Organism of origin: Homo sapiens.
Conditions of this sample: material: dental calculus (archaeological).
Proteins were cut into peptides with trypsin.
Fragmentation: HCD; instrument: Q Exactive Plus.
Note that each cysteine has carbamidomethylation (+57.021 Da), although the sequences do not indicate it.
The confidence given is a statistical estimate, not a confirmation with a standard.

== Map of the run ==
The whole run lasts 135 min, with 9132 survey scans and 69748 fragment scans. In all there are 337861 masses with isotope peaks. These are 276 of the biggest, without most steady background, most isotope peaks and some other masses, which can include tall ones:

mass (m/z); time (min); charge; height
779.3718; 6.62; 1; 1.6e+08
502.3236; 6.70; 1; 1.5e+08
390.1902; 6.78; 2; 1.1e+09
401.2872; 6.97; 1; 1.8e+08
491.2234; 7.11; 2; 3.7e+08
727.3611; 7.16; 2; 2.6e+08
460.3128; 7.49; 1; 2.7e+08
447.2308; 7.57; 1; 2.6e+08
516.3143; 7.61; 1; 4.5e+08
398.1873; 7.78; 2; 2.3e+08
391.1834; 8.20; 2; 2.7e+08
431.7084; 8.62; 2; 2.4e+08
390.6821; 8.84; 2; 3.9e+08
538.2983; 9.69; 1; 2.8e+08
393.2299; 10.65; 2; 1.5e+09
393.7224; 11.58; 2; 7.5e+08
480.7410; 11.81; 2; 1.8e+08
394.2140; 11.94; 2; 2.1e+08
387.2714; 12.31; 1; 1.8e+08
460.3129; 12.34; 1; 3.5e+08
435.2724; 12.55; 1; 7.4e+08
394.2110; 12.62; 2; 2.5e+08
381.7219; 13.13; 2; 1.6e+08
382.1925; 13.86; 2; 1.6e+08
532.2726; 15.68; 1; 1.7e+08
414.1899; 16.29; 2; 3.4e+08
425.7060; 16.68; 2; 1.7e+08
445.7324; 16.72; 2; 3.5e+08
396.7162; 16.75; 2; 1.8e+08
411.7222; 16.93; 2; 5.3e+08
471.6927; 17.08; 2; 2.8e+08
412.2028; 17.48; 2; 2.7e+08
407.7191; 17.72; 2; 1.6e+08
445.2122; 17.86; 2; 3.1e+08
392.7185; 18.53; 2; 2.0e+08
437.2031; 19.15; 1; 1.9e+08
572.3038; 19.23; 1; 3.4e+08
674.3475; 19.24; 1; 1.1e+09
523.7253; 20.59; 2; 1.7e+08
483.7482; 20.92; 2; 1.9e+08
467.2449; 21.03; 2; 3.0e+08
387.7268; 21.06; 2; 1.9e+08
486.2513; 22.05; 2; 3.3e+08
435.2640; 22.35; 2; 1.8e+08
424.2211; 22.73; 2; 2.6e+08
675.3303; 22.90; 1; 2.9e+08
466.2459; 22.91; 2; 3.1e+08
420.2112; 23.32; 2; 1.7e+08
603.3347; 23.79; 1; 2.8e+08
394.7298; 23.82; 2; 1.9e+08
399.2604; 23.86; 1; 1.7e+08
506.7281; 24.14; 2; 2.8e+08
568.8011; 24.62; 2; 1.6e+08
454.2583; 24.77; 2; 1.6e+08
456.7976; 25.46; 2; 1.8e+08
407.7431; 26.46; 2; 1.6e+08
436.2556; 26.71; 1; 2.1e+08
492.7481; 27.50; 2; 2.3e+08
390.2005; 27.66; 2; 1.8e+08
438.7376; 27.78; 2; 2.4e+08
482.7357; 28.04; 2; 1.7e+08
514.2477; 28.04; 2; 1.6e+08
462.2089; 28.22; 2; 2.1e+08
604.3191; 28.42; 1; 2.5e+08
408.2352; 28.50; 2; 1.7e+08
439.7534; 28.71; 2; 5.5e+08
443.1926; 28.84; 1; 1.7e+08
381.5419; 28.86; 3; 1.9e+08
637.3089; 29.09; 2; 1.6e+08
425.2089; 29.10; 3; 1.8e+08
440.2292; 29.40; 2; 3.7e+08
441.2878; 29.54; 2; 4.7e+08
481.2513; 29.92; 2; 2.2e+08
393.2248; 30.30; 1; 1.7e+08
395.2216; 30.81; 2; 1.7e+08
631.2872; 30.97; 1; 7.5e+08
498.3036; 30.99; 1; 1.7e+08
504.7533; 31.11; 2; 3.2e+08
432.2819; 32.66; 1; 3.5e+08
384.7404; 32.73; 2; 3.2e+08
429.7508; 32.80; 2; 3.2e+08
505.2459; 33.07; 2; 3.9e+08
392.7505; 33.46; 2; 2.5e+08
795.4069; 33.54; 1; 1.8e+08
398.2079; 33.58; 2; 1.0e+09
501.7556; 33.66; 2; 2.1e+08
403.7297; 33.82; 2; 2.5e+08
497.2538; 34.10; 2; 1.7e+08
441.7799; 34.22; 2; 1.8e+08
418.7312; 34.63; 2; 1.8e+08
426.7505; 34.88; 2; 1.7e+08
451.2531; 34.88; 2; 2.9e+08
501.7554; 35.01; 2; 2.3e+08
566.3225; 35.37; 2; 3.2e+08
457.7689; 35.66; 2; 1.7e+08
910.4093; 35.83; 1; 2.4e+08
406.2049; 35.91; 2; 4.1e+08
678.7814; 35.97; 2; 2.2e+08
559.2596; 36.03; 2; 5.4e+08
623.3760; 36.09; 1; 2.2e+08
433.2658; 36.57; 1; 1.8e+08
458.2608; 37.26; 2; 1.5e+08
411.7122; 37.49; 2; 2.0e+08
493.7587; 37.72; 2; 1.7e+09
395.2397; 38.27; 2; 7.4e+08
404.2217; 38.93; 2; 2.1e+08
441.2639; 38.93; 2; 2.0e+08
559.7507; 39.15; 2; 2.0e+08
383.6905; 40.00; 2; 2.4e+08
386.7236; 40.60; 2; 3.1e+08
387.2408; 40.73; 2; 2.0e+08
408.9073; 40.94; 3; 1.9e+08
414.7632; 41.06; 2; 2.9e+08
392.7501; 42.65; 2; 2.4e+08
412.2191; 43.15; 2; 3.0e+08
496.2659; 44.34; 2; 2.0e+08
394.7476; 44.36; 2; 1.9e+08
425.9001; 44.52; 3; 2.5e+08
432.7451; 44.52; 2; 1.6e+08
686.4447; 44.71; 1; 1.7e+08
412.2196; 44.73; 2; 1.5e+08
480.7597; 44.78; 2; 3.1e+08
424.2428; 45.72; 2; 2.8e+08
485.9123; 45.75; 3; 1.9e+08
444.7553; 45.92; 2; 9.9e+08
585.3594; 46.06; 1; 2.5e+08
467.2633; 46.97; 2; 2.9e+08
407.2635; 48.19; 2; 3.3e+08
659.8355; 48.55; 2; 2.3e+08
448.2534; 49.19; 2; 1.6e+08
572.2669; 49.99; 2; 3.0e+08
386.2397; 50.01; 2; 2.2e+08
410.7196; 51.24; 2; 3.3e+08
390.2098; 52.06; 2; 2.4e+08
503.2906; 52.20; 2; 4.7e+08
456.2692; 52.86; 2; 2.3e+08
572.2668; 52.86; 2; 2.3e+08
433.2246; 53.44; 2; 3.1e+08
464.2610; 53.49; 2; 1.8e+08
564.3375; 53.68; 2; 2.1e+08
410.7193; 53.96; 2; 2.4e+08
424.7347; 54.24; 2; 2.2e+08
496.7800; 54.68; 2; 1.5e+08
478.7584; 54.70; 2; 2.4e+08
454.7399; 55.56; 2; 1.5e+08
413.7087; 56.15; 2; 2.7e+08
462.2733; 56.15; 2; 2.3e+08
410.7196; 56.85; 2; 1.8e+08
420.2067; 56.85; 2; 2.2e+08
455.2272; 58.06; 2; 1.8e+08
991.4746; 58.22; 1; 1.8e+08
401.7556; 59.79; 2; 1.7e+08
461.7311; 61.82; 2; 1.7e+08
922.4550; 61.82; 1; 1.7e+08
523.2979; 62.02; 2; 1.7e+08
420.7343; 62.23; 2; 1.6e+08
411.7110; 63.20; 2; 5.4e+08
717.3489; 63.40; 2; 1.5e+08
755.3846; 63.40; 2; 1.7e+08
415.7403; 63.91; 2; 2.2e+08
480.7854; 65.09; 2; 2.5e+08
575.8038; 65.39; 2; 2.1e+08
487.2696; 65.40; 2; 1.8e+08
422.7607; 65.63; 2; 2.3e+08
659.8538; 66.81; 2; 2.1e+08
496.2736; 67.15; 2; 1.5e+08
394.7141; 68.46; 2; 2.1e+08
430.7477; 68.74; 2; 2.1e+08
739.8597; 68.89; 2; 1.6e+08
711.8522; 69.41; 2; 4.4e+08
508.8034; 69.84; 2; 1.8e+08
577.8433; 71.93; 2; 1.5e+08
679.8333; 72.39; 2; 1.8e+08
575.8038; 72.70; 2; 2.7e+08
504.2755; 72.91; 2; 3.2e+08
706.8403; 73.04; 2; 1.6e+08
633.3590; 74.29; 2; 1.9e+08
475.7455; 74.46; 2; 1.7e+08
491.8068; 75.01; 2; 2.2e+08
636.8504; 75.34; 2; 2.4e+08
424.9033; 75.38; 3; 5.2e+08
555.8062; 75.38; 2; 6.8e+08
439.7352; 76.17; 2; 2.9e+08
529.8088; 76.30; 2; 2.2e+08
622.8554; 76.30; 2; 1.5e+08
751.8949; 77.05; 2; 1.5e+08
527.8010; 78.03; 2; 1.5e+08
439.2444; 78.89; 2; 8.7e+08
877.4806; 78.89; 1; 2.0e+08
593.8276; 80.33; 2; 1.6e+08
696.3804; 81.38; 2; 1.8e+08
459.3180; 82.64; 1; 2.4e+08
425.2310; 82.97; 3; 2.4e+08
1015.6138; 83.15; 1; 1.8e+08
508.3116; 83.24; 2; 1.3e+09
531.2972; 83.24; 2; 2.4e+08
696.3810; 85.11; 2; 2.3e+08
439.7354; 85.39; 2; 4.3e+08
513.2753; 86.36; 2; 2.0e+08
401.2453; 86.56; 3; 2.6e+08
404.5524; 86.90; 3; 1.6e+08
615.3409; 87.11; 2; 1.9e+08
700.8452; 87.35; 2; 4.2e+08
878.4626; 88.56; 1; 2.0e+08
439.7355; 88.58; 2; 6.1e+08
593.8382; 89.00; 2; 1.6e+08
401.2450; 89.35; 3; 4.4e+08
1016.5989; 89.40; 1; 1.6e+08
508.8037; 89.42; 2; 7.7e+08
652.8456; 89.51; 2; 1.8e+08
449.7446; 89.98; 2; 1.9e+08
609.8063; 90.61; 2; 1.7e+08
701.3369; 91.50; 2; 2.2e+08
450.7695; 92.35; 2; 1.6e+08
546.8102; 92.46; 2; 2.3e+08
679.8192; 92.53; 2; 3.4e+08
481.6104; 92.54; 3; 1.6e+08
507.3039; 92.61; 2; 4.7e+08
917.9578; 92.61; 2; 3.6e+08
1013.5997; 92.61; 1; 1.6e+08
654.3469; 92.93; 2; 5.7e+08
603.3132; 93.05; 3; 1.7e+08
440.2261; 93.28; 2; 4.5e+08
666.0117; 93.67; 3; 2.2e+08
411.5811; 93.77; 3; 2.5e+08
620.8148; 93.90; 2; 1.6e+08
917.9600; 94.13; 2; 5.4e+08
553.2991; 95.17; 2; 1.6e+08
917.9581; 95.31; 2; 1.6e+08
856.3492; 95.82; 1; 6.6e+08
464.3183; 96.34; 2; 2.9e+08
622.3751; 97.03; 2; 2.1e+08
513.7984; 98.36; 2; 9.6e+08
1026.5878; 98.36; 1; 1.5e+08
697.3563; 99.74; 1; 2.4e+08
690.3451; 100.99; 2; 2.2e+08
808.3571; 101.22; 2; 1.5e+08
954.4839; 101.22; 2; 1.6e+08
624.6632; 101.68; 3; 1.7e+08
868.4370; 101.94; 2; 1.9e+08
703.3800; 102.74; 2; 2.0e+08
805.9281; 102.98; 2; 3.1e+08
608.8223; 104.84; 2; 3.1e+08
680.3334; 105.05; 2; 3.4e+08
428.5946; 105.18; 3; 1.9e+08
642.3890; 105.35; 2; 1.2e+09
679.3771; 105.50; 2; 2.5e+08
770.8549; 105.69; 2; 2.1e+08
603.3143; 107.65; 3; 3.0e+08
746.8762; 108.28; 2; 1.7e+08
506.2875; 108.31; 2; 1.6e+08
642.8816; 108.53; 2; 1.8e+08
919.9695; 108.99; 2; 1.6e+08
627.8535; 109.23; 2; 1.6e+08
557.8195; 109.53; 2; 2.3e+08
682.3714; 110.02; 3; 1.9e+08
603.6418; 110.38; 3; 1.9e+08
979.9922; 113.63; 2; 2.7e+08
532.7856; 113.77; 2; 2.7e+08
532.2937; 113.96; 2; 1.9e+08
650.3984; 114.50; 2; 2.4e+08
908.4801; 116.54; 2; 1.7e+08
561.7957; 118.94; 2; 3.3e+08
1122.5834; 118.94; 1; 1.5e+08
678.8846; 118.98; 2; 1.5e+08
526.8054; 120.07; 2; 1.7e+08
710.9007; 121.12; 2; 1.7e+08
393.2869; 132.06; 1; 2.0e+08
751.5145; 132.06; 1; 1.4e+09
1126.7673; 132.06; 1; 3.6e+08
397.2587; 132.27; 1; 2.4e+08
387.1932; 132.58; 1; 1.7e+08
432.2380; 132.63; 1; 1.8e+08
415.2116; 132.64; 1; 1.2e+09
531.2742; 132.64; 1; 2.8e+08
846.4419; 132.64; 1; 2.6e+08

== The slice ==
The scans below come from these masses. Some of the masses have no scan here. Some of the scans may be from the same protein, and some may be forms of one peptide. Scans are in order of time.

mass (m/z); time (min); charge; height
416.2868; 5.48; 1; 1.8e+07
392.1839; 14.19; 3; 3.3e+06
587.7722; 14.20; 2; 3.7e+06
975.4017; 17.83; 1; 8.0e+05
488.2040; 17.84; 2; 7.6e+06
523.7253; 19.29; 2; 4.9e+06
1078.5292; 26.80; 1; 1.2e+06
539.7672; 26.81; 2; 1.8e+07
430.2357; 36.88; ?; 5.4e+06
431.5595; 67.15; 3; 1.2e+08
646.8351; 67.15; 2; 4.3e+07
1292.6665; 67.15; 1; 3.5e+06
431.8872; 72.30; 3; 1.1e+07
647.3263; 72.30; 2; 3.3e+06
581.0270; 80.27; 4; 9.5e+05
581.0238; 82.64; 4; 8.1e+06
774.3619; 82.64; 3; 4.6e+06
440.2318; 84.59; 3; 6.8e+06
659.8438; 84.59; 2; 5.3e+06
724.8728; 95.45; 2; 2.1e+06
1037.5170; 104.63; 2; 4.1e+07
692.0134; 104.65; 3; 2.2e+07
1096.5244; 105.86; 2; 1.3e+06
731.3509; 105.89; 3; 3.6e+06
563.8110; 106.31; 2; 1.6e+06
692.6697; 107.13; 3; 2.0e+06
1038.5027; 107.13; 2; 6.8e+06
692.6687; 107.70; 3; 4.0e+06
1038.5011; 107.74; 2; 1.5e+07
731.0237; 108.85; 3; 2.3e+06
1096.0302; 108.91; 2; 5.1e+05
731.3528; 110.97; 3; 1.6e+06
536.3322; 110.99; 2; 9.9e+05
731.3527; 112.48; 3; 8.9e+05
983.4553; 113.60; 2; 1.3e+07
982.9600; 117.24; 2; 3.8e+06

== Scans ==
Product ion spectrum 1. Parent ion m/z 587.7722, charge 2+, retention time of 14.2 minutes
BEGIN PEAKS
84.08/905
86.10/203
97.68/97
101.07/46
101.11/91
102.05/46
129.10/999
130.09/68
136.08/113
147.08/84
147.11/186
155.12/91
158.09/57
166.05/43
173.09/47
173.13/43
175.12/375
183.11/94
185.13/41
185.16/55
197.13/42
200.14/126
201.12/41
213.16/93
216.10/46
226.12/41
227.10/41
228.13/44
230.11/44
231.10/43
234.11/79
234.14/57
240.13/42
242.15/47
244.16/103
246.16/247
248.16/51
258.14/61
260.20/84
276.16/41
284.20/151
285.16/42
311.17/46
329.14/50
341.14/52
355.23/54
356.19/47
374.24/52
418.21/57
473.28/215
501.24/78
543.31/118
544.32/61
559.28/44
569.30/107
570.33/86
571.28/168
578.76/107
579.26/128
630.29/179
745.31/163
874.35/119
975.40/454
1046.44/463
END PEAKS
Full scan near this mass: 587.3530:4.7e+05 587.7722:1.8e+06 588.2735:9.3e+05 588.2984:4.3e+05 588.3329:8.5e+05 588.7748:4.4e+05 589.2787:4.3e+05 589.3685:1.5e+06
Top candidate: KATEDEYYR
Confidence in the match: 99%
Lower-ranked matches: nothing close
Source protein: Cystatin-S (CST4, P01036) (or a close relative)
Explained peaks: {"imm K-NH3": 84.08, "a1": 101.11, "imm E": 102.05, "imm Y": 136.08, "y1-NH3": 158.09, "y1": 175.12, "b2-NH3": 183.11, "b2": 200.14, "y3": 501.24, "parent-H2O++": 578.76, "parent-NH3++": 579.26, "y4": 630.29, "y5": 745.31, "y6": 874.35, "y7": 975.40, "y8": 1046.44}

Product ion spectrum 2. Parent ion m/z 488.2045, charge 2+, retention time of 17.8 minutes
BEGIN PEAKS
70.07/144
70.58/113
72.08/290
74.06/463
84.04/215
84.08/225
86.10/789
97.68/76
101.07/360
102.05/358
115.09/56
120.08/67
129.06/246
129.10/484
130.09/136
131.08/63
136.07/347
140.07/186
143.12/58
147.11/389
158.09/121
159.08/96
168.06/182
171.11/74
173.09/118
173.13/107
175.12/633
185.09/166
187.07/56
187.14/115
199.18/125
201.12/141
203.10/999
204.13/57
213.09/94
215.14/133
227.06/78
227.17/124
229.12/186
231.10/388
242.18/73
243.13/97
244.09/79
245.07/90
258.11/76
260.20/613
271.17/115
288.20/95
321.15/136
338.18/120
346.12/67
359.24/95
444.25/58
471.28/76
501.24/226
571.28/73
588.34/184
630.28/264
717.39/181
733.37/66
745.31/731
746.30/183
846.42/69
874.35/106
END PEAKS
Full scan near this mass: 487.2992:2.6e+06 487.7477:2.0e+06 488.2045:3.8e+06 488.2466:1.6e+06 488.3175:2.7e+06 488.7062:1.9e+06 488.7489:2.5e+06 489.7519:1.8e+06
Compared with scan 1, the neutral mass is about 199.14 Da lighter. The peaks in common include scan 1's y1, y3, y4, y5 and y6.
Top candidate: TEDEYYR
Confidence in the match: 99%
Lower-ranked matches: nothing close
Source protein: Cystatin-S (CST4, P01036) (or a close relative)
Explained peaks: {"a1": 74.06, "imm E-H2O": 84.04, "imm E": 102.05, "imm Y": 136.07, "y1-NH3": 158.09, "y1": 175.12, "a2": 203.10, "b2-H2O": 213.09, "b2": 231.10, "y2-NH3": 321.15, "y2": 338.18, "b3": 346.12, "y3": 501.24, "y4": 630.28, "y5": 745.31, "y6": 874.35}

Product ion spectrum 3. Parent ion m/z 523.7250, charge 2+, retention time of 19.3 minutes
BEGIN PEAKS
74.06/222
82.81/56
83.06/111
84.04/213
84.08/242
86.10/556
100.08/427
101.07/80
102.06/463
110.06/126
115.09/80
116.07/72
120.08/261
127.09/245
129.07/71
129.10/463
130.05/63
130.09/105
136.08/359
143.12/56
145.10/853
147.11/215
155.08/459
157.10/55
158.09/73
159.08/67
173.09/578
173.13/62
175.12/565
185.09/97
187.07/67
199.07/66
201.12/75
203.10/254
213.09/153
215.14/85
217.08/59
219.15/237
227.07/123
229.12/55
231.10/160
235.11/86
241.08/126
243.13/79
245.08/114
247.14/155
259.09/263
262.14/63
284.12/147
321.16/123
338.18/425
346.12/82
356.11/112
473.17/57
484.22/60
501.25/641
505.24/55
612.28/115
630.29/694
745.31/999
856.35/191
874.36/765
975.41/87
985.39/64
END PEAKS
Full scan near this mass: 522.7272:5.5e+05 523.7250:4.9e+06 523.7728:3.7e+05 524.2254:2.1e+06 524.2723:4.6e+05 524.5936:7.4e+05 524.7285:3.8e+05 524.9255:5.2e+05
Relative to scan 2, the neutral mass is about 71.04 Da heavier. Shared peaks include that scan's y1, y2, y3, y4, y5 and y6.
Top candidate: ATEDEYYR
Confidence in the match: 99%
Lower-ranked matches: nothing close
Source protein: Cystatin-S (CST4, P01036) (or a close relative)
Explained peaks: {"imm T": 74.06, "imm E-H2O": 84.04, "imm E": 102.06, "imm Y": 136.08, "a2": 145.10, "b2-H2O": 155.08, "y1-NH3": 158.09, "b2": 173.09, "y1": 175.12, "TE-CO internal": 203.10, "TE-H2O internal": 213.09, "ED-CO internal": 217.08, "ED-H2O internal": 227.07, "TE internal": 231.10, "ED internal": 245.08, "b3-H2O": 284.12, "y2-NH3": 321.16, "y2": 338.18, "TED internal": 346.12, "y3-NH3": 484.22, "y3": 501.25, "y4-H2O": 612.28, "y4": 630.29, "y5": 745.31, "y6-H2O": 856.35, "y6": 874.36, "y7": 975.41}

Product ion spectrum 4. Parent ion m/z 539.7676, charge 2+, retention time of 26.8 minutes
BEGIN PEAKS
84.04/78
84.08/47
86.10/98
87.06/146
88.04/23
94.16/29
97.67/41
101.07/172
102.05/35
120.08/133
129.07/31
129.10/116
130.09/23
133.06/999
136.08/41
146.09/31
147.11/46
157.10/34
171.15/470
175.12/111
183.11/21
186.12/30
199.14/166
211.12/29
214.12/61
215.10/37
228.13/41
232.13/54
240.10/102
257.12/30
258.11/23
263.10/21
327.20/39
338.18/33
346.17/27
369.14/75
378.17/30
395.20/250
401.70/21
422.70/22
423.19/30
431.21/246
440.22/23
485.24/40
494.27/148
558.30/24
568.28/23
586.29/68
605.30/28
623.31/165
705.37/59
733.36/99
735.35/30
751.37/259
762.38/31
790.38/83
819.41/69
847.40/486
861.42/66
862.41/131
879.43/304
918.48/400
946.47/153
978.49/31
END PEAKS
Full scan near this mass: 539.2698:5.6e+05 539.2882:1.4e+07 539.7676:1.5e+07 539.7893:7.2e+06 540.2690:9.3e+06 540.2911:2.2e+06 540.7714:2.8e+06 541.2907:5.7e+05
Top candidate: AREQTFGGVN
Confidence in the match: 99%
Lower-ranked matches: nothing close
Source protein: Cystatin-S (CST4, P01036)
Explained peaks: {"imm E-H2O": 84.04, "imm N": 87.06, "imm Q": 101.07, "imm E": 102.05, "imm F": 120.08, "y1": 133.06, "b2-NH3": 211.12, "y2-H2O": 214.12, "y2-NH3": 215.10, "y2": 232.13, "y4": 346.17, "b4": 485.24, "a5": 558.30, "b5-H2O": 568.28, "b5": 586.29, "a6": 705.37, "b6": 733.36, "a7": 762.38, "b7": 790.38, "a8": 819.41, "b8": 847.40, "a9": 918.48, "b9": 946.47}

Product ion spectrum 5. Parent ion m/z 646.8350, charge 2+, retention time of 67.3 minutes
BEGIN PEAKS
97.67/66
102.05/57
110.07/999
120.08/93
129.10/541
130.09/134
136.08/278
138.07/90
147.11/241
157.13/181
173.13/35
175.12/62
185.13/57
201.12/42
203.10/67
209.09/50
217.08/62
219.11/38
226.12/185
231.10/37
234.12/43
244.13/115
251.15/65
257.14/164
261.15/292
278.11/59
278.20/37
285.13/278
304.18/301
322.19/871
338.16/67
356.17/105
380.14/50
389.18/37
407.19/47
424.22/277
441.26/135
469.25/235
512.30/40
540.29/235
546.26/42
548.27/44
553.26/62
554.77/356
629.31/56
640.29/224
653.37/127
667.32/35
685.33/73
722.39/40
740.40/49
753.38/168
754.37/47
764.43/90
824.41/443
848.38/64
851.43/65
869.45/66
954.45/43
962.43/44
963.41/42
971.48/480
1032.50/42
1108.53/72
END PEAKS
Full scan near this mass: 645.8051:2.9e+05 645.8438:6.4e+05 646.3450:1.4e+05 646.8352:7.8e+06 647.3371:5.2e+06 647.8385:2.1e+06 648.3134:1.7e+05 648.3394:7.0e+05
Top candidate: ALHFAISEYNK
Confidence in the match: 99%
Lower-ranked matches: nothing close
Source protein: Cystatin-S (CST4, P01036) (or a close relative)
Explained peaks: {"imm E": 102.05, "imm H": 110.07, "imm F": 120.08, "y1-H2O": 129.10, "y1-NH3": 130.09, "imm Y": 136.08, "y1": 147.11, "a2": 157.13, "IS-CO internal": 173.13, "b2": 185.13, "IS internal": 201.12, "SE internal": 217.08, "FA internal": 219.11, "y2-NH3": 244.13, "LH internal": 251.15, "HF-CO internal": 257.14, "y2": 261.15, "YN internal": 278.11, "HF internal": 285.13, "b3-H2O": 304.18, "b3": 322.19, "HFA internal": 356.17, "SEY internal": 380.14, "y3-NH3": 407.19, "y3": 424.22, "a4": 441.26, "b4": 469.25, "a5": 512.30, "b5": 540.29, "y9-NH3++": 546.26, "y4": 553.26, "y9++": 554.77, "y5": 640.29, "b6": 653.37, "b7-H2O": 722.39, "b7": 740.40, "y6": 753.38, "y7": 824.41, "b8-H2O": 851.43, "b8": 869.45, "y8-NH3": 954.45, "y8": 971.48, "y9": 1108.53}

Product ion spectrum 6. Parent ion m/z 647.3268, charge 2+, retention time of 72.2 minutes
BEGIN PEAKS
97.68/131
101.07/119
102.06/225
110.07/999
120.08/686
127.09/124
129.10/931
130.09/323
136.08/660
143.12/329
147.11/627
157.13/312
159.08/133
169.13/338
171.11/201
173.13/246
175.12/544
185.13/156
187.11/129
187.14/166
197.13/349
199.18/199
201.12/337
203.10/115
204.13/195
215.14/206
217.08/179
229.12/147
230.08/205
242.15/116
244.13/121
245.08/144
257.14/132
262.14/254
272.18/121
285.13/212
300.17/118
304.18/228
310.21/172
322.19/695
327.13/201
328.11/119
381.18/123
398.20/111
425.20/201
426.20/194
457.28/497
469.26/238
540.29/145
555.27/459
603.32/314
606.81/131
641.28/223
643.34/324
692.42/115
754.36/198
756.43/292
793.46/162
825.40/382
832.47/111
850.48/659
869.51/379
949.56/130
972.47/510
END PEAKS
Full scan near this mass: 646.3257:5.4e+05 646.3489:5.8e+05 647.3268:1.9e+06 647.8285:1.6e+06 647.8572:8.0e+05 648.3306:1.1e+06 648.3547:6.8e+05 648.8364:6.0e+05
Relative to scan 5, this peptide measures about 0.98 Da heavier. Recurring here: scan 5's b2, b3, b4, b5 and y1. Moved by the same mass: that scan's y2 to 262.14, y3 to 425.20, y5 to 641.28, y6 to 754.36, y7 to 825.40.
Top candidate: ALHFAISEYN(deam)K
Confidence in the match: 99%
Lower-ranked matches: nothing close
Source protein: Cystatin-S (CST4, P01036) (or a close relative)
Explained peaks: {"imm E": 102.06, "imm H": 110.07, "imm F": 120.08, "y1-H2O": 129.10, "y1-NH3": 130.09, "imm Y": 136.08, "y1": 147.11, "a2": 157.13, "IS-CO internal": 173.13, "b2": 185.13, "IS internal": 201.12, "SE internal": 217.08, "y2-H2O": 244.13, "HF-CO internal": 257.14, "y2": 262.14, "HF internal": 285.13, "b3-H2O": 304.18, "b3": 322.19, "y3": 425.20, "b4": 469.26, "b5": 540.29, "y9++": 555.27, "y5": 641.28, "y6": 754.36, "y7": 825.40, "y8": 972.47}

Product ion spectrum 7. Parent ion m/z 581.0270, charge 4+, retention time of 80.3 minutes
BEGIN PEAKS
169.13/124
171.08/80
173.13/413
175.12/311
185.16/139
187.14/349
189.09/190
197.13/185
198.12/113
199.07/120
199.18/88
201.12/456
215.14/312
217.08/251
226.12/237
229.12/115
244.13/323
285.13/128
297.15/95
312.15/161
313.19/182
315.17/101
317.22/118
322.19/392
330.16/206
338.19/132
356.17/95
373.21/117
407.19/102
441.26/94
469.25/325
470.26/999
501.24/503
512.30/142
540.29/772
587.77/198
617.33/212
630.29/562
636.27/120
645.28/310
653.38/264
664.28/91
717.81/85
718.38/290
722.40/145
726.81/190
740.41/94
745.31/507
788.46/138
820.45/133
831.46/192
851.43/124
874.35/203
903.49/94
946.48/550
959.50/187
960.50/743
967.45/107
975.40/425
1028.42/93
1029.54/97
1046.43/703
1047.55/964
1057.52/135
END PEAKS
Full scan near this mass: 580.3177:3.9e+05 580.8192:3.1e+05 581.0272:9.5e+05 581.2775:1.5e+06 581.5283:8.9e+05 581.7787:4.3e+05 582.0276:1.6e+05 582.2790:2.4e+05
Relative to scan 6, the neutral mass is about 1027.44 Da heavier. Shared peaks include that scan's b3, b4 and b5.
Top candidate: ALHFAISEYN(deam)KATEDEYYR
Confidence in the match: 80%
Lower-ranked matches: ALHFAISEYNKATEDEYYR picked at isotope +1 [10%]
Source protein: Cystatin-S (CST4, P01036)
Explained peaks (best match): {"y1": 175.12, "ISE-H2O internal": 312.15, "N(deam)KA internal": 315.17, "b3": 322.19, "ISE internal": 330.16, "HFA internal": 356.17, "YN(deam)K internal": 407.19, "a4": 441.26, "b4": 469.25, "y3": 501.24, "a5": 512.30, "b5": 540.29, "y9++": 587.77, "y4": 630.29, "y10-H2O++": 636.27, "y10++": 645.28, "b6": 653.38, "y11-H2O++": 717.81, "b7-H2O": 722.40, "y11++": 726.81, "b7": 740.41, "y5": 745.31, "y6": 874.35, "y7": 975.40, "y8-H2O": 1028.42, "y8": 1046.43}

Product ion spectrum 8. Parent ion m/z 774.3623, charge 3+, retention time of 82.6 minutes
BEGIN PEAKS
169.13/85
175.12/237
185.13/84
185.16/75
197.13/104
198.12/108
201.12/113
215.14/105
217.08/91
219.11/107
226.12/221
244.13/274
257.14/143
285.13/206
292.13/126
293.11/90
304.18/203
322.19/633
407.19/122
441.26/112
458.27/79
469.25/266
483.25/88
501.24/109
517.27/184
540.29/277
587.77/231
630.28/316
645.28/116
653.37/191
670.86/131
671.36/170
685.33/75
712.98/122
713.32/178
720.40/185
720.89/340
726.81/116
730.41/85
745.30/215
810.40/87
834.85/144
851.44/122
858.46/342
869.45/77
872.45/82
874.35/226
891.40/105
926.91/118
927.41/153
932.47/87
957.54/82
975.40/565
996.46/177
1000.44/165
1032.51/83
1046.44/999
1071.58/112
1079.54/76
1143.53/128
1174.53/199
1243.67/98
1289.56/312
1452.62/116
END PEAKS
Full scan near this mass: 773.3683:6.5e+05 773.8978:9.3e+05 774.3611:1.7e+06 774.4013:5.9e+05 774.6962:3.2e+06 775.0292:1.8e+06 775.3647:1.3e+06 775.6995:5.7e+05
Relative to scan 6, the neutral mass is about 1027.43 Da heavier. Shared peaks include that scan's b2, b3, b4 and b5. Shifted by that mass: that scan's y1 to 1174.53 (y9 here), y2 to 1289.56 (y10 here), y3 to 1452.62 (y11 here).
Top candidate: ALHFAISEYN(deam)KATEDEYYR
Confidence in the match: 99%
Lower-ranked matches: nothing close
Source protein: Cystatin-S (CST4, P01036)
Explained peaks: {"y1": 175.12, "b2": 185.13, "IS internal": 201.12, "SE internal": 217.08, "FA internal": 219.11, "N(deam)K internal": 244.13, "HF-CO internal": 257.14, "HF internal": 285.13, "EY internal": 293.11, "b3-H2O": 304.18, "b3": 322.19, "YN(deam)K internal": 407.19, "a4": 441.26, "b4": 469.25, "y3": 501.24, "b5": 540.29, "y9++": 587.77, "y4": 630.28, "y10++": 645.28, "b6": 653.37, "y17+++": 712.98, "y17+++ M+1": 713.32, "y11++": 726.81, "y5": 745.30, "y13++": 834.85, "b8-H2O": 851.44, "b8": 869.45, "y6": 874.35, "y14++": 891.40, "y15++": 926.91, "y15++ M+1": 927.41, "y7": 975.40, "y16++": 1000.44, "b9": 1032.51, "y8": 1046.44, "y9": 1174.53, "y10": 1289.56, "y11": 1452.62}

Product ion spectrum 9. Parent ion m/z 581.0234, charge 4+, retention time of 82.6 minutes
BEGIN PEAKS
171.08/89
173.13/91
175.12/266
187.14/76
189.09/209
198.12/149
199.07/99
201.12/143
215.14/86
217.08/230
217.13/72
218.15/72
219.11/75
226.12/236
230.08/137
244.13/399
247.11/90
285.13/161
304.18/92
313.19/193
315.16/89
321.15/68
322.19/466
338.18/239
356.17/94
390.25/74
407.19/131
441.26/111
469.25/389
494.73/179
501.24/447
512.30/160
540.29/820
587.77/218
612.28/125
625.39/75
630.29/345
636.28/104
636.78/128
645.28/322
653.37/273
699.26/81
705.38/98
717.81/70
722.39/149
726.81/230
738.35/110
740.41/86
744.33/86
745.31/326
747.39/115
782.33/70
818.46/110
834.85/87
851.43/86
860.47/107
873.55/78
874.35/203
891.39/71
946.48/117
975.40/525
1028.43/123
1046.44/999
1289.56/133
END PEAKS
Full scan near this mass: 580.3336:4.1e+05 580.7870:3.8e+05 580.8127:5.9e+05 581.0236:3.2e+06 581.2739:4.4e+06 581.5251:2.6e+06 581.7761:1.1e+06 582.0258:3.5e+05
Same neutral mass as scan 8, at another charge and at about the same time. Recurring here: scan 8's y7, y8, y9++, y10, y10++, y11++, y13++ and y14++.
Top candidate: ALHFAISEYN(deam)KATEDEYYR
Confidence in the match: 99%
Lower-ranked matches: nothing close
Source protein: Cystatin-S (CST4, P01036)
Explained peaks: {"IS-CO internal": 173.13, "y1": 175.12, "SE-CO internal": 189.09, "SE-H2O internal": 199.07, "IS internal": 201.12, "SE internal": 217.08, "FA internal": 219.11, "N(deam)K internal": 244.13, "HF internal": 285.13, "b3-H2O": 304.18, "N(deam)KA internal": 315.16, "y2-NH3": 321.15, "b3": 322.19, "y2": 338.18, "HFA internal": 356.17, "YN(deam)K internal": 407.19, "a4": 441.26, "b4": 469.25, "y3": 501.24, "a5": 512.30, "b5": 540.29, "y9++": 587.77, "y4-H2O": 612.28, "y4": 630.29, "y10-H2O++": 636.28, "y10-NH3++": 636.78, "y10++": 645.28, "b6": 653.37, "y11-H2O++": 717.81, "b7-H2O": 722.39, "y11++": 726.81, "b7": 740.41, "y5": 745.31, "y12-H2O++": 782.33, "y13++": 834.85, "b8-H2O": 851.43, "y6": 874.35, "y14++": 891.39, "y7": 975.40, "y8-H2O": 1028.43, "y8": 1046.44, "y10": 1289.56}

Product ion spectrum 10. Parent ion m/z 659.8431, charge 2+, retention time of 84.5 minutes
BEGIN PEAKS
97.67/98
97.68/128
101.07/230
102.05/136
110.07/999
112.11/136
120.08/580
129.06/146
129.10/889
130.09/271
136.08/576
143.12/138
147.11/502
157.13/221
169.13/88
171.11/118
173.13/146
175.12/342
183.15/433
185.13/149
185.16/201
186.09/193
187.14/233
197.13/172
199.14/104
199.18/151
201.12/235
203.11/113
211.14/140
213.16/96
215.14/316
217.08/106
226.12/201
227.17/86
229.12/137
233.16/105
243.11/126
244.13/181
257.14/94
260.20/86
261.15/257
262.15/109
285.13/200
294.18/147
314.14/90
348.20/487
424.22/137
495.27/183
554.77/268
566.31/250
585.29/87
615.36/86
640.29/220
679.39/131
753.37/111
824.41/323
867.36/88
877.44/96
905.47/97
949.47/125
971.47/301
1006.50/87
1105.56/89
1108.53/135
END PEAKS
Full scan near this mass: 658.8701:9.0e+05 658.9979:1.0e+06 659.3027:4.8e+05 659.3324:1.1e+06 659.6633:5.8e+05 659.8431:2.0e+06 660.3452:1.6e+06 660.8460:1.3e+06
Relative to scan 5, this peptide measures about 26.02 Da heavier. Shared peaks include that scan's y2, y3, y5, y6, y7, y8, y9 and y9++. Moved by the same mass: that scan's b2 to 211.14, b3 to 348.20, b4 to 495.27, b5 to 566.31, b6 to 679.39.
Top candidate: (+26)-ALHFAISEYNK
Confidence in the match: 90%
Lower-ranked matches: nothing close
Source protein: Cystatin-S (CST4, P01036) (or a close relative)
Explained peaks: {"imm E": 102.05, "imm H": 110.07, "imm F": 120.08, "y1-H2O": 129.10, "y1-NH3": 130.09, "imm Y": 136.08, "y1": 147.11, "AI-CO internal": 157.13, "IS-CO internal": 173.13, "a2": 183.15, "AI internal": 185.13, "IS internal": 201.12, "b2": 211.14, "SE internal": 217.08, "y2-NH3": 244.13, "HF-CO internal": 257.14, "y2": 261.15, "HF internal": 285.13, "b3": 348.20, "y3": 424.22, "b4": 495.27, "y9++": 554.77, "b5": 566.31, "y5": 640.29, "b6": 679.39, "y6": 753.37, "y7": 824.41, "y8": 971.47, "y9": 1108.53}

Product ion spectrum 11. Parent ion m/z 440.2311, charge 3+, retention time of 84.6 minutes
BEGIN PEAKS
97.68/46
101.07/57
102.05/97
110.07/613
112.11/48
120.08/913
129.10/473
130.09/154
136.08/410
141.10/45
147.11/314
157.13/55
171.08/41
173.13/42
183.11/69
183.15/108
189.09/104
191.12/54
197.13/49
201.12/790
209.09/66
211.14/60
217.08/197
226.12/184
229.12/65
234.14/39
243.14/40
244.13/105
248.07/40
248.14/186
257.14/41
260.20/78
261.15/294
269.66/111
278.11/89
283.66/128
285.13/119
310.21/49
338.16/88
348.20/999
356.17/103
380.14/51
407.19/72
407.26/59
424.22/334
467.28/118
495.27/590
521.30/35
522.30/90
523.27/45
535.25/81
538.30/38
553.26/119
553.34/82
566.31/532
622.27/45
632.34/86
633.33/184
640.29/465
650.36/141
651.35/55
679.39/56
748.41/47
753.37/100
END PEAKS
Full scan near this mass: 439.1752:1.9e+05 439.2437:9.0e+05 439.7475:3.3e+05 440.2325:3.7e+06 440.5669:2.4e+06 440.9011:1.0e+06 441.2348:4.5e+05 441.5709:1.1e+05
The same neutral mass as scan 10, in a different charge state and at about the same time. Recurring here: that scan's b4, b5, b6, y1, y2, y3, y5 and y6.
Top candidate: (+26)-ALHFAISEYNK
Confidence in the match: 85%
Lower-ranked matches: nothing close
Source protein: Cystatin-S (CST4, P01036) (or a close relative)
Explained peaks: {"imm E": 102.05, "imm H": 110.07, "imm F": 120.08, "y1-H2O": 129.10, "y1-NH3": 130.09, "imm Y": 136.08, "y1": 147.11, "IS-CO internal": 173.13, "IS-H2O internal": 183.11, "a2": 183.15, "SE-CO internal": 189.09, "IS internal": 201.12, "b2": 211.14, "SE internal": 217.08, "y2-H2O": 243.14, "y2-NH3": 244.13, "b4++": 248.14, "HF-CO internal": 257.14, "y2": 261.15, "YN internal": 278.11, "b5++": 283.66, "HF internal": 285.13, "b3": 348.20, "HFA internal": 356.17, "SEY internal": 380.14, "y3-NH3": 407.19, "y3": 424.22, "a4": 467.28, "b4": 495.27, "y4-H2O": 535.25, "y4": 553.26, "b5": 566.31, "y5-H2O": 622.27, "y5": 640.29, "b6": 679.39, "b7-H2O": 748.41, "y6": 753.37}

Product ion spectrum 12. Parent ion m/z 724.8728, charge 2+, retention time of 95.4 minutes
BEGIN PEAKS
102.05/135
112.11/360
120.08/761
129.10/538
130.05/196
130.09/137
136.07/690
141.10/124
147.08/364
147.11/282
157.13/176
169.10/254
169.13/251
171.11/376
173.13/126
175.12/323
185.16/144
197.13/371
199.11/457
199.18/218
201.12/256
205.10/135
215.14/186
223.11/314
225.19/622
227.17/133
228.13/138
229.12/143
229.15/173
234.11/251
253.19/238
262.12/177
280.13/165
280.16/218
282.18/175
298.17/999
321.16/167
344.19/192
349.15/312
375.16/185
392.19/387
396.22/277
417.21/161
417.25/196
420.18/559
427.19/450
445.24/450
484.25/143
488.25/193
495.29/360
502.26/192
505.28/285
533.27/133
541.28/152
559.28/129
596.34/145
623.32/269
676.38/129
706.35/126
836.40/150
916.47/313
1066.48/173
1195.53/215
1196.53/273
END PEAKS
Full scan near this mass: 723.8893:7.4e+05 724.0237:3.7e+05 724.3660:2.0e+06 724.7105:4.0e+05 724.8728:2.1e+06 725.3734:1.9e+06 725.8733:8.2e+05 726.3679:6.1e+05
Top candidate: unknown

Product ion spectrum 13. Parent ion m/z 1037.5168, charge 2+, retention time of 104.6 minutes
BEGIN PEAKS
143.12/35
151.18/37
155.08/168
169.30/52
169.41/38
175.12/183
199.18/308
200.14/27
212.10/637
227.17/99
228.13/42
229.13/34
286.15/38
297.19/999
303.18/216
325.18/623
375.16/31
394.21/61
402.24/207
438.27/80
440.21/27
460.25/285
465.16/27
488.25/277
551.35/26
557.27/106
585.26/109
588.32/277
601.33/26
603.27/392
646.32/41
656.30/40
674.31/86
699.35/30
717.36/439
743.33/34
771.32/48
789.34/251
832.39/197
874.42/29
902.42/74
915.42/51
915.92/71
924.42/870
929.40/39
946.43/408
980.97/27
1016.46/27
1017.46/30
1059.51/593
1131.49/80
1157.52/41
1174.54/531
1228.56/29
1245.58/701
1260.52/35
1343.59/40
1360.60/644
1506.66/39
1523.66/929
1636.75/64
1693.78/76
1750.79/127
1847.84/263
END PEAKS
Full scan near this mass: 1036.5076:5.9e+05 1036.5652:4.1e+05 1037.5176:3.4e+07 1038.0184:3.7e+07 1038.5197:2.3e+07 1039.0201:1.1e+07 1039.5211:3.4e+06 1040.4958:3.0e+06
Top candidate: IIPGGIYDADLNDEWVQR
Confidence in the match: 99%
Lower-ranked matches: nothing close
Source protein: Cystatin-S (CST4, P01036)
Explained peaks: {"PG internal": 155.08, "y1": 175.12, "a2": 199.18, "LN-CO internal": 200.14, "PGG internal": 212.10, "b2": 227.17, "LN internal": 228.13, "y2-NH3": 286.15, "y2": 303.18, "IPGG internal": 325.18, "y3": 402.24, "b5": 438.27, "YDAD internal": 465.16, "PGGIY internal": 488.25, "b6": 551.35, "y4": 588.32, "PGGIYD internal": 603.27, "y5-H2O": 699.35, "y5": 717.36, "y6": 832.39, "y16-H2O++": 915.42, "y16-NH3++": 915.92, "y16++": 924.42, "y7-NH3": 929.40, "y7": 946.43, "y17++": 980.97, "y8": 1059.51, "y9-NH3": 1157.52, "y9": 1174.54, "y10-NH3": 1228.56, "y10": 1245.58, "y11": 1360.60, "y12": 1523.66, "y13": 1636.75, "y14": 1693.78, "y15": 1750.79, "y16": 1847.84}

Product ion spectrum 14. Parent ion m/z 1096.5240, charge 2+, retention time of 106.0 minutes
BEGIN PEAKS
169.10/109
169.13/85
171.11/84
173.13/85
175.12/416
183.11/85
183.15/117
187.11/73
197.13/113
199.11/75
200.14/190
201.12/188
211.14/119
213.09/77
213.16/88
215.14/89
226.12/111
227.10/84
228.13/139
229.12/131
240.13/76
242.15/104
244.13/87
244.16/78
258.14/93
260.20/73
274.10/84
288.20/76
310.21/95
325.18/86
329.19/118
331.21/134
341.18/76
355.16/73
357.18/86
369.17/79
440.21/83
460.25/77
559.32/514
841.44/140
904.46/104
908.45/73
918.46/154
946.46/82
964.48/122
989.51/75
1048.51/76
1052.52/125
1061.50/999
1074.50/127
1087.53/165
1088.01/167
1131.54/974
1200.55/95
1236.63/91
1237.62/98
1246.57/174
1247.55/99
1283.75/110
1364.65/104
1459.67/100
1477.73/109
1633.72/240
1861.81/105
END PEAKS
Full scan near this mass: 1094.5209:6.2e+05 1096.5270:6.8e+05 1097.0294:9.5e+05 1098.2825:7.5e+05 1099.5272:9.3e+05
Against scan 4, the neutral mass is about 1113.51 Da heavier. Recurring here: that scan's b9. Moved by the same mass: that scan's y1 to 1246.57 (y10 here), y4 to 1459.67 (y13 here).
Top candidate: AREQTFGGVN(deam)YFFDVEVGR
Confidence in the match: 90%
Lower-ranked matches: nothing close
Source protein: Cystatin-S (CST4, P01036)
Explained peaks: {"y1": 175.12, "VE-CO internal": 201.12, "VE internal": 229.12, "a3": 329.19, "y3": 331.21, "y4": 460.25, "y5": 559.32, "b9": 946.46, "b10": 1061.50, "parent-H2O++": 1087.53, "parent-NH3++": 1088.01, "y9": 1131.54, "y10": 1246.57, "y13": 1459.67, "b14": 1633.72, "b16": 1861.81}

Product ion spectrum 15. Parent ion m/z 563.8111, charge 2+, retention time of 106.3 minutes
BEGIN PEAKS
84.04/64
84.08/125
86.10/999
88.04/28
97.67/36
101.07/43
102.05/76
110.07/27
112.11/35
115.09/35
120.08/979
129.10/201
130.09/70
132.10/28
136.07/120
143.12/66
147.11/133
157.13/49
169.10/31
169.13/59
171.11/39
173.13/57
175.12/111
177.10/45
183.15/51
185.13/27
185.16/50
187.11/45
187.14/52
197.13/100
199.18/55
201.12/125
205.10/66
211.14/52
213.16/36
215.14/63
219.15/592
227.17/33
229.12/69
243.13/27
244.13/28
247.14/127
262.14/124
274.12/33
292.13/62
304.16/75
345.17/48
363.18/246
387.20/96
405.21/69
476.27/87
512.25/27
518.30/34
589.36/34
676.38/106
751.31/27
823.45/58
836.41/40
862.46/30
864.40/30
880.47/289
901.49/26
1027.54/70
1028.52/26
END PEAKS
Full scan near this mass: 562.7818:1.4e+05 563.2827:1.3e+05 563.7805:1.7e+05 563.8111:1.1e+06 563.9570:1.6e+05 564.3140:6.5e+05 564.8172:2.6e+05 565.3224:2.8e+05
Top candidate: VFGFSLITN(deam)K
Confidence in the match: 99%
Lower-ranked matches: nothing close
Source protein: Purine nucleoside phosphorylase (PNP, P00491)
Explained peaks: {"imm K-NH3": 84.08, "imm L/I": 86.10, "imm F": 120.08, "y1-H2O": 129.10, "y1-NH3": 130.09, "y1": 147.11, "SL-CO internal": 173.13, "FG-CO internal": 177.10, "IT-CO internal": 187.14, "IT-H2O internal": 197.13, "LI-CO internal": 199.18, "SL internal": 201.12, "FG internal": 205.10, "IT internal": 215.14, "a2": 219.15, "LI internal": 227.17, "y2-H2O": 244.13, "b2": 247.14, "y2": 262.14, "GFS-H2O internal": 274.12, "GFS internal": 292.13, "b3": 304.16, "y3-H2O": 345.17, "y3": 363.18, "GFSL internal": 405.21, "y4": 476.27, "y5": 589.36, "y6": 676.38, "y7": 823.45, "y8-H2O": 862.46, "y8": 880.47, "y9": 1027.54}

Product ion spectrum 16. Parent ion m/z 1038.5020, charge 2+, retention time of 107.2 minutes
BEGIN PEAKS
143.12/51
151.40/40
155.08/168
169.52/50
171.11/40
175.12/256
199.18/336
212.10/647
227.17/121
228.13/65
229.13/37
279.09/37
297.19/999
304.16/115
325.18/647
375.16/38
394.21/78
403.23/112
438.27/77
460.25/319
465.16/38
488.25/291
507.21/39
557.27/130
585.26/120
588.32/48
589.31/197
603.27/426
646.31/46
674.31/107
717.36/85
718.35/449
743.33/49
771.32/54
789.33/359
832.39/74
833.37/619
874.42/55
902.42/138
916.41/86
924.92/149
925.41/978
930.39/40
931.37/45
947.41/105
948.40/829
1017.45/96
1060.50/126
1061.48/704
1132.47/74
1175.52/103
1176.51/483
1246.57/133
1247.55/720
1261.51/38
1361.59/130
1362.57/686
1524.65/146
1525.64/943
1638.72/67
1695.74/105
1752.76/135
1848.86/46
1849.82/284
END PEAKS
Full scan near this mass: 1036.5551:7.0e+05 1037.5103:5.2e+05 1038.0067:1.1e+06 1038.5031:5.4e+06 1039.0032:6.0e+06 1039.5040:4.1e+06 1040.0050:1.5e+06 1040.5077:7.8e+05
Relative to scan 13, the neutral mass is about 1.97 Da heavier. Recurring here: that scan's b2, b5 and y1. Shifted by that mass: scan 13's y7 to 948.40, y8 to 1061.48, y9 to 1176.51, y10 to 1247.55, y11 to 1362.57.
Top candidate: IIPGGIYDADLN(deam)DEWVQ(deam)R
Confidence in the match: 99%
Lower-ranked matches: nothing close
Source protein: Cystatin-S (CST4, P01036)
Explained peaks: {"GI-CO internal": 143.12, "PG internal": 155.08, "GI internal": 171.11, "y1": 175.12, "a2": 199.18, "PGG internal": 212.10, "b2": 227.17, "GGI internal": 228.13, "YD internal": 279.09, "y2": 304.16, "IPGG internal": 325.18, "y3": 403.23, "b5": 438.27, "YDAD internal": 465.16, "PGGIY internal": 488.25, "y4": 589.31, "PGGIYD internal": 603.27, "y5": 718.35, "y6": 833.37, "y16-H2O++": 916.41, "y16++": 925.41, "y7-H2O": 930.39, "y7-NH3": 931.37, "y7": 948.40, "y8": 1061.48, "y9": 1176.51, "y10": 1247.55, "y11": 1362.57, "y12": 1525.64, "y13": 1638.72, "y14": 1695.74, "y15": 1752.76, "y16": 1849.82}

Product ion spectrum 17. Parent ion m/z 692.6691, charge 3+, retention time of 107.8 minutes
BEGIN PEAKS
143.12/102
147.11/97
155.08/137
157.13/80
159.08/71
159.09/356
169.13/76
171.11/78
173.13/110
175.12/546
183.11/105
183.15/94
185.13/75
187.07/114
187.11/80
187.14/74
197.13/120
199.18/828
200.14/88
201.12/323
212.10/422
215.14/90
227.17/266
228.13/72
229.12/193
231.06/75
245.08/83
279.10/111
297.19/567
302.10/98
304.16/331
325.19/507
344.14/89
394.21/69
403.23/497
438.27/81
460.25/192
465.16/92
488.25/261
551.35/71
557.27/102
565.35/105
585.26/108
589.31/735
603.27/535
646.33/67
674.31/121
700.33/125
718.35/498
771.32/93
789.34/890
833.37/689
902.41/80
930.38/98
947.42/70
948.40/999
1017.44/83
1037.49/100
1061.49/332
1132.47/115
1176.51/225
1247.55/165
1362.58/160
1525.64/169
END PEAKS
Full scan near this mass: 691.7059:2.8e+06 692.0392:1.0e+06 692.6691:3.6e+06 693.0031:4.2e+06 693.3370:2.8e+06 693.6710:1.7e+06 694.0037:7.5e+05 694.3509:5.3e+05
Same neutral mass as scan 16, at another charge. The peaks in common include scan 16's y5, y6, y7, y8, y9, y10, y11 and y12.
Top candidate: IIPGGIYDADLN(deam)DEWVQ(deam)R
Confidence in the match: 99%
Lower-ranked matches: nothing close
Source protein: Cystatin-S (CST4, P01036)
Explained peaks: {"GI-CO internal": 143.12, "PG internal": 155.08, "DA-CO internal": 159.08, "imm W": 159.09, "GI internal": 171.11, "y1": 175.12, "DA internal": 187.07, "a2": 199.18, "DL-CO internal": 201.12, "PGG internal": 212.10, "b2": 227.17, "GGI internal": 228.13, "DL internal": 229.12, "N(deam)D internal": 231.06, "DE internal": 245.08, "YD internal": 279.10, "DAD internal": 302.10, "y2": 304.16, "IPGG internal": 325.19, "DLN(deam) internal": 344.14, "y3": 403.23, "b5": 438.27, "YDAD internal": 465.16, "PGGIY internal": 488.25, "b6": 551.35, "y4": 589.31, "PGGIYD internal": 603.27, "y5-H2O": 700.33, "y5": 718.35, "y6": 833.37, "y7-H2O": 930.38, "y7": 948.40, "y8": 1061.49, "y9": 1176.51, "y10": 1247.55, "y11": 1362.58, "y12": 1525.64}

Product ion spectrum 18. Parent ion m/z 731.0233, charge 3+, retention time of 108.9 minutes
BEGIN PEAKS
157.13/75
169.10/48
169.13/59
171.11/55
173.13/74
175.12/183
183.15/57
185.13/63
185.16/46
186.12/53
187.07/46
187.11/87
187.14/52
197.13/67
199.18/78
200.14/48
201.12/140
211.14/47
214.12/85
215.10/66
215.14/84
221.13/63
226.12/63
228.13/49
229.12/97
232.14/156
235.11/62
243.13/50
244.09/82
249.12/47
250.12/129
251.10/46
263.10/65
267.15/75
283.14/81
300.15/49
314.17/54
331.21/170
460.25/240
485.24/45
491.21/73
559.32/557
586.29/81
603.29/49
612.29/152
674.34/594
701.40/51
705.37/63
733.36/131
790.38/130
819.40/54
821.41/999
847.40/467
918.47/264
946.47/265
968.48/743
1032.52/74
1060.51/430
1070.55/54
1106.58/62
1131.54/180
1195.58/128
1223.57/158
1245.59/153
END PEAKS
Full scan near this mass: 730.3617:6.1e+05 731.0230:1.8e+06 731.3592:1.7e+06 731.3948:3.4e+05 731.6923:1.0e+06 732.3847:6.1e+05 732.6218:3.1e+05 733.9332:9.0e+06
Against scan 14, this peptide measures about 0.99 Da lighter. The peaks in common include scan 14's b9, y1, y3, y4, y5 and y9. Shifted by that mass: scan 14's b10 to 1060.51, y10 to 1245.59.
Top candidate: AREQTFGGVNYFFDVEVGR
Confidence in the match: 99%
Lower-ranked matches: nothing close
Source protein: Cystatin-S (CST4, P01036)
Explained peaks: {"y1": 175.12, "VN-CO internal": 186.12, "VE-CO internal": 201.12, "VN internal": 214.12, "TF-CO internal": 221.13, "VE internal": 229.12, "y2": 232.14, "FD-CO internal": 235.11, "TF internal": 249.12, "FD internal": 263.10, "y3": 331.21, "y4": 460.25, "b4": 485.24, "FDVE internal": 491.21, "y5": 559.32, "b5": 586.29, "b11-H2O++": 603.29, "b11++": 612.29, "y6": 674.34, "b6": 733.36, "b7": 790.38, "a8": 819.40, "y7": 821.41, "b8": 847.40, "a9": 918.47, "b9": 946.47, "y8": 968.48, "a10": 1032.52, "b10": 1060.51, "y9": 1131.54, "a11": 1195.58, "b11": 1223.57, "y10": 1245.59}

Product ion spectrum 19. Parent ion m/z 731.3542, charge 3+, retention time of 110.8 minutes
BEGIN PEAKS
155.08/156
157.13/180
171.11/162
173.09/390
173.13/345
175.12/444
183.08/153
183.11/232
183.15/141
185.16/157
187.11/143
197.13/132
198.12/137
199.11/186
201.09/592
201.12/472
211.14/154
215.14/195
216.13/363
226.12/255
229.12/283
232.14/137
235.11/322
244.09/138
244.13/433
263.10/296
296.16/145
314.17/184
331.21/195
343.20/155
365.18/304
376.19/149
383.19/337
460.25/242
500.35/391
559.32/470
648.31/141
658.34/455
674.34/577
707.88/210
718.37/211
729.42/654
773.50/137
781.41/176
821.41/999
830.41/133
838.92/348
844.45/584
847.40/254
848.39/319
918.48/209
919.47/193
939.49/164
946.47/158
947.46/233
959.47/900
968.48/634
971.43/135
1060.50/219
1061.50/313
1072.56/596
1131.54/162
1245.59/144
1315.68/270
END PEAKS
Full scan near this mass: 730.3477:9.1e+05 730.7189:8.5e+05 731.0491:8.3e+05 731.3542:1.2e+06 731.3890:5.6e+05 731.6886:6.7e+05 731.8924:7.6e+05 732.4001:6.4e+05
Top candidate: AREQTFGGVNYFFDVEVGR picked at isotope +1
Confidence in the match: 40%
Lower-ranked matches: AREQ(deam)TFGGVNYFFDVEVGR [30%]; AREQTFGGVN(deam)YFFDVEVGR [15%]
Source protein: Cystatin-S (CST4, P01036)
Explained peaks (best match): {"y1": 175.12, "y2": 232.14, "y3": 331.21, "y4": 460.25, "y5": 559.32, "y6": 674.34, "y7": 821.41, "b8": 847.40, "a9": 918.48, "b9": 946.47, "y8": 968.48, "b10": 1060.50, "y9": 1131.54, "y10": 1245.59}

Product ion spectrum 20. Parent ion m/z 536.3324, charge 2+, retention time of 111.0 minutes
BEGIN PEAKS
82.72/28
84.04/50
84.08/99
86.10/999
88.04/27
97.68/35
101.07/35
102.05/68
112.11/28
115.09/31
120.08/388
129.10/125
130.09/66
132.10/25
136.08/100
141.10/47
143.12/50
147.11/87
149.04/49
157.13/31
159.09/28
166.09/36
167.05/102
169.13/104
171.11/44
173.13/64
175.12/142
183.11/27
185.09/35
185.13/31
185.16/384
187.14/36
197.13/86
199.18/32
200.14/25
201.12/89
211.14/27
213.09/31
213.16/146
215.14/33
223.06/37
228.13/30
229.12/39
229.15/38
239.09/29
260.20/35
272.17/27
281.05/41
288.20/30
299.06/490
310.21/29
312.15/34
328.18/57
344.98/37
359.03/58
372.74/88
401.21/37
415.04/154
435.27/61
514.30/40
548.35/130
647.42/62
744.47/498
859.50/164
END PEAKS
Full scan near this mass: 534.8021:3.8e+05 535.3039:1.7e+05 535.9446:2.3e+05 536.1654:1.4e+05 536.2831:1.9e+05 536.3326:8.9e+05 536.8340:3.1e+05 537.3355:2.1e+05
Top candidate: unknown

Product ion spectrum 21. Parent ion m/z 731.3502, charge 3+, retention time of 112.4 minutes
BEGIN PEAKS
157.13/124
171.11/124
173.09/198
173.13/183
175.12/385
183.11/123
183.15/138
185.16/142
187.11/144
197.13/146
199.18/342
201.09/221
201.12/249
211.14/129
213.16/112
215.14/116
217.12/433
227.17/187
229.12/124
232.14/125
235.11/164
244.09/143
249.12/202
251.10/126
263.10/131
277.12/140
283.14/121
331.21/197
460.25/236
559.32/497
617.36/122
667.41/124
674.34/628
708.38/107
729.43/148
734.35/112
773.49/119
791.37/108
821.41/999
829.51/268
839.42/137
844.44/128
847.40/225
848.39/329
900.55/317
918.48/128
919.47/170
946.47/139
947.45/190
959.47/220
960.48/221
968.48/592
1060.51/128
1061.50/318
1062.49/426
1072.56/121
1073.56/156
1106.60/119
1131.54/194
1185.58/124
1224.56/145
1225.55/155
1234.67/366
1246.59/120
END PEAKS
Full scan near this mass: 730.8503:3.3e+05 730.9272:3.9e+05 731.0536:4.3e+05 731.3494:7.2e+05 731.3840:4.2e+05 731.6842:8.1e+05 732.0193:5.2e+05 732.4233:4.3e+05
The same neutral mass as scan 14, in a different charge state, but 6 min later. A modification may sit on another residue here, which would move the fragments between the two sites. The peaks in common include scan 14's b10, y1, y3, y4, y5 and y9.
Top candidate: AREQ(deam)TFGGVNYFFDVEVGR
Confidence in the match: 90%
Lower-ranked matches: nothing close
Source protein: Cystatin-S (CST4, P01036)
Explained peaks: {"y1": 175.12, "y2": 232.14, "b4-NH3++": 235.11, "y3": 331.21, "y4": 460.25, "y5": 559.32, "y6": 674.34, "b6": 734.35, "b7": 791.37, "y7": 821.41, "b8": 848.39, "b9": 947.45, "y8": 968.48, "b10": 1061.50, "y9": 1131.54, "b11": 1224.56}

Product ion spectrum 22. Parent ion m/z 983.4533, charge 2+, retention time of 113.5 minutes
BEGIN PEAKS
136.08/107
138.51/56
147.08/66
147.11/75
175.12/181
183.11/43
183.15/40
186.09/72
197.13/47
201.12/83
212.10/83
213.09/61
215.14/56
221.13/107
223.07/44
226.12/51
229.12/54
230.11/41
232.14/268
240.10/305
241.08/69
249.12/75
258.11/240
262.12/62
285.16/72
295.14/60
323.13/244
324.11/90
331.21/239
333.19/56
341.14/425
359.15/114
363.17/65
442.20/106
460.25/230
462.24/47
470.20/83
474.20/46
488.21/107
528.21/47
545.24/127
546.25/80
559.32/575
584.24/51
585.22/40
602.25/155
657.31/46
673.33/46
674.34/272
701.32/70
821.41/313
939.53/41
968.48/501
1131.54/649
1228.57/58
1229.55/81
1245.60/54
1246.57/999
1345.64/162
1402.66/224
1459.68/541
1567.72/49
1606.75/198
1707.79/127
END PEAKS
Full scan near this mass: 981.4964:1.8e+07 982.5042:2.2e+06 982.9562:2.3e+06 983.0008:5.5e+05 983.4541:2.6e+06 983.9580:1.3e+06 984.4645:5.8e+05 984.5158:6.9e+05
Top candidate: EQTFGGVN(deam)YFFDVEVGR picked at isotope +1
Confidence in the match: 90%
Lower-ranked matches: nothing close
Source protein: Cystatin-S (CST4, P01036)
Explained peaks: {"imm Y": 136.08, "y1": 175.12, "VE-CO internal": 201.12, "TF-CO internal": 221.13, "VE internal": 229.12, "a2": 230.11, "y2": 232.14, "b2-H2O": 240.10, "b2-NH3": 241.08, "TF internal": 249.12, "b2": 258.11, "FGG internal": 262.12, "y3": 331.21, "b3-H2O": 341.14, "b3": 359.15, "TFGG internal": 363.17, "y4": 460.25, "b4-H2O": 488.21, "b5-H2O": 545.24, "y5": 559.32, "b6-H2O": 602.25, "y11++": 673.33, "y6": 674.34, "b7-H2O": 701.32, "y7": 821.41, "y8": 968.48, "y9": 1131.54, "y10-H2O": 1228.57, "y10-NH3": 1229.55, "y10": 1246.57, "y11": 1345.64, "y12": 1402.66, "y13": 1459.68, "y14": 1606.75, "y15": 1707.79}

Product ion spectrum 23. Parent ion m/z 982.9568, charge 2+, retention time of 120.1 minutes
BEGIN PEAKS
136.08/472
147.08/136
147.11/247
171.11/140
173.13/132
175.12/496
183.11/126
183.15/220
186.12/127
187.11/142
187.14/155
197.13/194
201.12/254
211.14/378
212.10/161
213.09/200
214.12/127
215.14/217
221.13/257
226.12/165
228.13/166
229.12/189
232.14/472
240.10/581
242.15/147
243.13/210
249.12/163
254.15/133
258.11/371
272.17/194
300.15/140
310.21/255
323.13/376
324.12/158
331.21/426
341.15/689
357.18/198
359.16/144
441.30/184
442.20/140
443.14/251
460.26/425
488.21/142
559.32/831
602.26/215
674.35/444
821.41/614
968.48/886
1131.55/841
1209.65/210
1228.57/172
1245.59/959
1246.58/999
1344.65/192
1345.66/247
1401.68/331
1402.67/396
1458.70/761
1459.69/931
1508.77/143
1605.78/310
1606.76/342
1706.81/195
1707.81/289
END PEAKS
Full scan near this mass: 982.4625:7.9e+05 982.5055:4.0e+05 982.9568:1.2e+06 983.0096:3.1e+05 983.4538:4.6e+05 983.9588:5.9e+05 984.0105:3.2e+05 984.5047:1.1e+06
Against scan 21, the neutral mass is about 227.13 Da lighter. Shared peaks include that scan's y2, y3, y4, y5, y6, y7, y8 and y9.
Top candidate: EQTFGGVN(deam)YFFDVEVGR
Confidence in the match: 95%
Lower-ranked matches: nothing close
Source protein: Cystatin-S (CST4, P01036)
Explained peaks: {"imm Y": 136.08, "y1": 175.12, "VE-CO internal": 201.12, "GGV internal": 214.12, "TF-CO internal": 221.13, "VE internal": 229.12, "y2": 232.14, "b2-H2O": 240.10, "TF internal": 249.12, "b2": 258.11, "y3": 331.21, "b3-H2O": 341.15, "b3": 359.16, "y4": 460.26, "b4-H2O": 488.21, "y5": 559.32, "b6-H2O": 602.26, "y6": 674.35, "y7": 821.41, "y8": 968.48, "y9": 1131.55, "y10-H2O": 1228.57, "y10": 1246.58, "y11": 1345.66, "y12": 1402.67, "y13": 1459.69, "y14": 1606.76, "y15": 1707.81}

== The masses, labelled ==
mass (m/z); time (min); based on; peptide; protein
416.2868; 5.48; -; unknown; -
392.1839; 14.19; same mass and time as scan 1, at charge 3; KATEDEYYR; CST4 (or a close relative)
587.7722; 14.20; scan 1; KATEDEYYR; CST4 (or a close relative)
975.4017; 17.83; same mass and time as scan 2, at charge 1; TEDEYYR; CST4 (or a close relative)
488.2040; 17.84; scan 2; TEDEYYR; CST4 (or a close relative)
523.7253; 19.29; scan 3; ATEDEYYR; CST4 (or a close relative)
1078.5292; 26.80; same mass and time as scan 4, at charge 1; AREQTFGGVN; CST4
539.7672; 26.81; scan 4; AREQTFGGVN; CST4
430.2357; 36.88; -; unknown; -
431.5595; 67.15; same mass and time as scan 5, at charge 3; ALHFAISEYNK; CST4 (or a close relative)
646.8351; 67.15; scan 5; ALHFAISEYNK; CST4 (or a close relative)
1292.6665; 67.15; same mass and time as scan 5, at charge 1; ALHFAISEYNK; CST4 (or a close relative)
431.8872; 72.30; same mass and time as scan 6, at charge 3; ALHFAISEYN(deam)K; CST4 (or a close relative)
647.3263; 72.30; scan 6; ALHFAISEYN(deam)K; CST4 (or a close relative)
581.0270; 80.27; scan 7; ALHFAISEYN(deam)KATEDEYYR (uncertain); CST4
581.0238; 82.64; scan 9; ALHFAISEYN(deam)KATEDEYYR; CST4
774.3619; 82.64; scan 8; ALHFAISEYN(deam)KATEDEYYR; CST4
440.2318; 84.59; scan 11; (+26)-ALHFAISEYNK; CST4 (or a close relative)
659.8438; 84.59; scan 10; (+26)-ALHFAISEYNK; CST4 (or a close relative)
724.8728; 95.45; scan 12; unknown; -
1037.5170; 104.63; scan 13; IIPGGIYDADLNDEWVQR; CST4
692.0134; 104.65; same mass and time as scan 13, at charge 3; IIPGGIYDADLNDEWVQR; CST4
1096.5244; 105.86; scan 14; AREQTFGGVN(deam)YFFDVEVGR; CST4
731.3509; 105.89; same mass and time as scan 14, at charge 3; AREQTFGGVN(deam)YFFDVEVGR; CST4
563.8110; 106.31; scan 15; VFGFSLITN(deam)K; PNP
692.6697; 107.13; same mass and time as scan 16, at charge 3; IIPGGIYDADLN(deam)DEWVQ(deam)R; CST4
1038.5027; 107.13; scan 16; IIPGGIYDADLN(deam)DEWVQ(deam)R; CST4
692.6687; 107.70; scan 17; IIPGGIYDADLN(deam)DEWVQ(deam)R; CST4
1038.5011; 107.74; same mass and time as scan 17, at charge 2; IIPGGIYDADLN(deam)DEWVQ(deam)R; CST4
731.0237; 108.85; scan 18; AREQTFGGVNYFFDVEVGR; CST4
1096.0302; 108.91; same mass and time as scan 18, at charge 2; AREQTFGGVNYFFDVEVGR; CST4
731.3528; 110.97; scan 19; AREQTFGGVNYFFDVEVGR picked at isotope +1 (modification uncertain); CST4
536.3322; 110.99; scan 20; unknown; -
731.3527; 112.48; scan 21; AREQ(deam)TFGGVNYFFDVEVGR; CST4
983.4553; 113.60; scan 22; EQTFGGVN(deam)YFFDVEVGR picked at isotope +1; CST4
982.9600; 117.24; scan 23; EQTFGGVN(deam)YFFDVEVGR; CST4

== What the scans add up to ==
- Scans 1, 2, 3, 4, 5, 6, 7, 8, 9, 10, 11, 13, 14, 16, 17, 18, 19, 21, 22 and 23: 9 peptides of Cystatin-S (CST4, P01036). These scans cover residues 29-65 and 73-91 of its 141 residues. 4 of the peptides could also come from a close relative.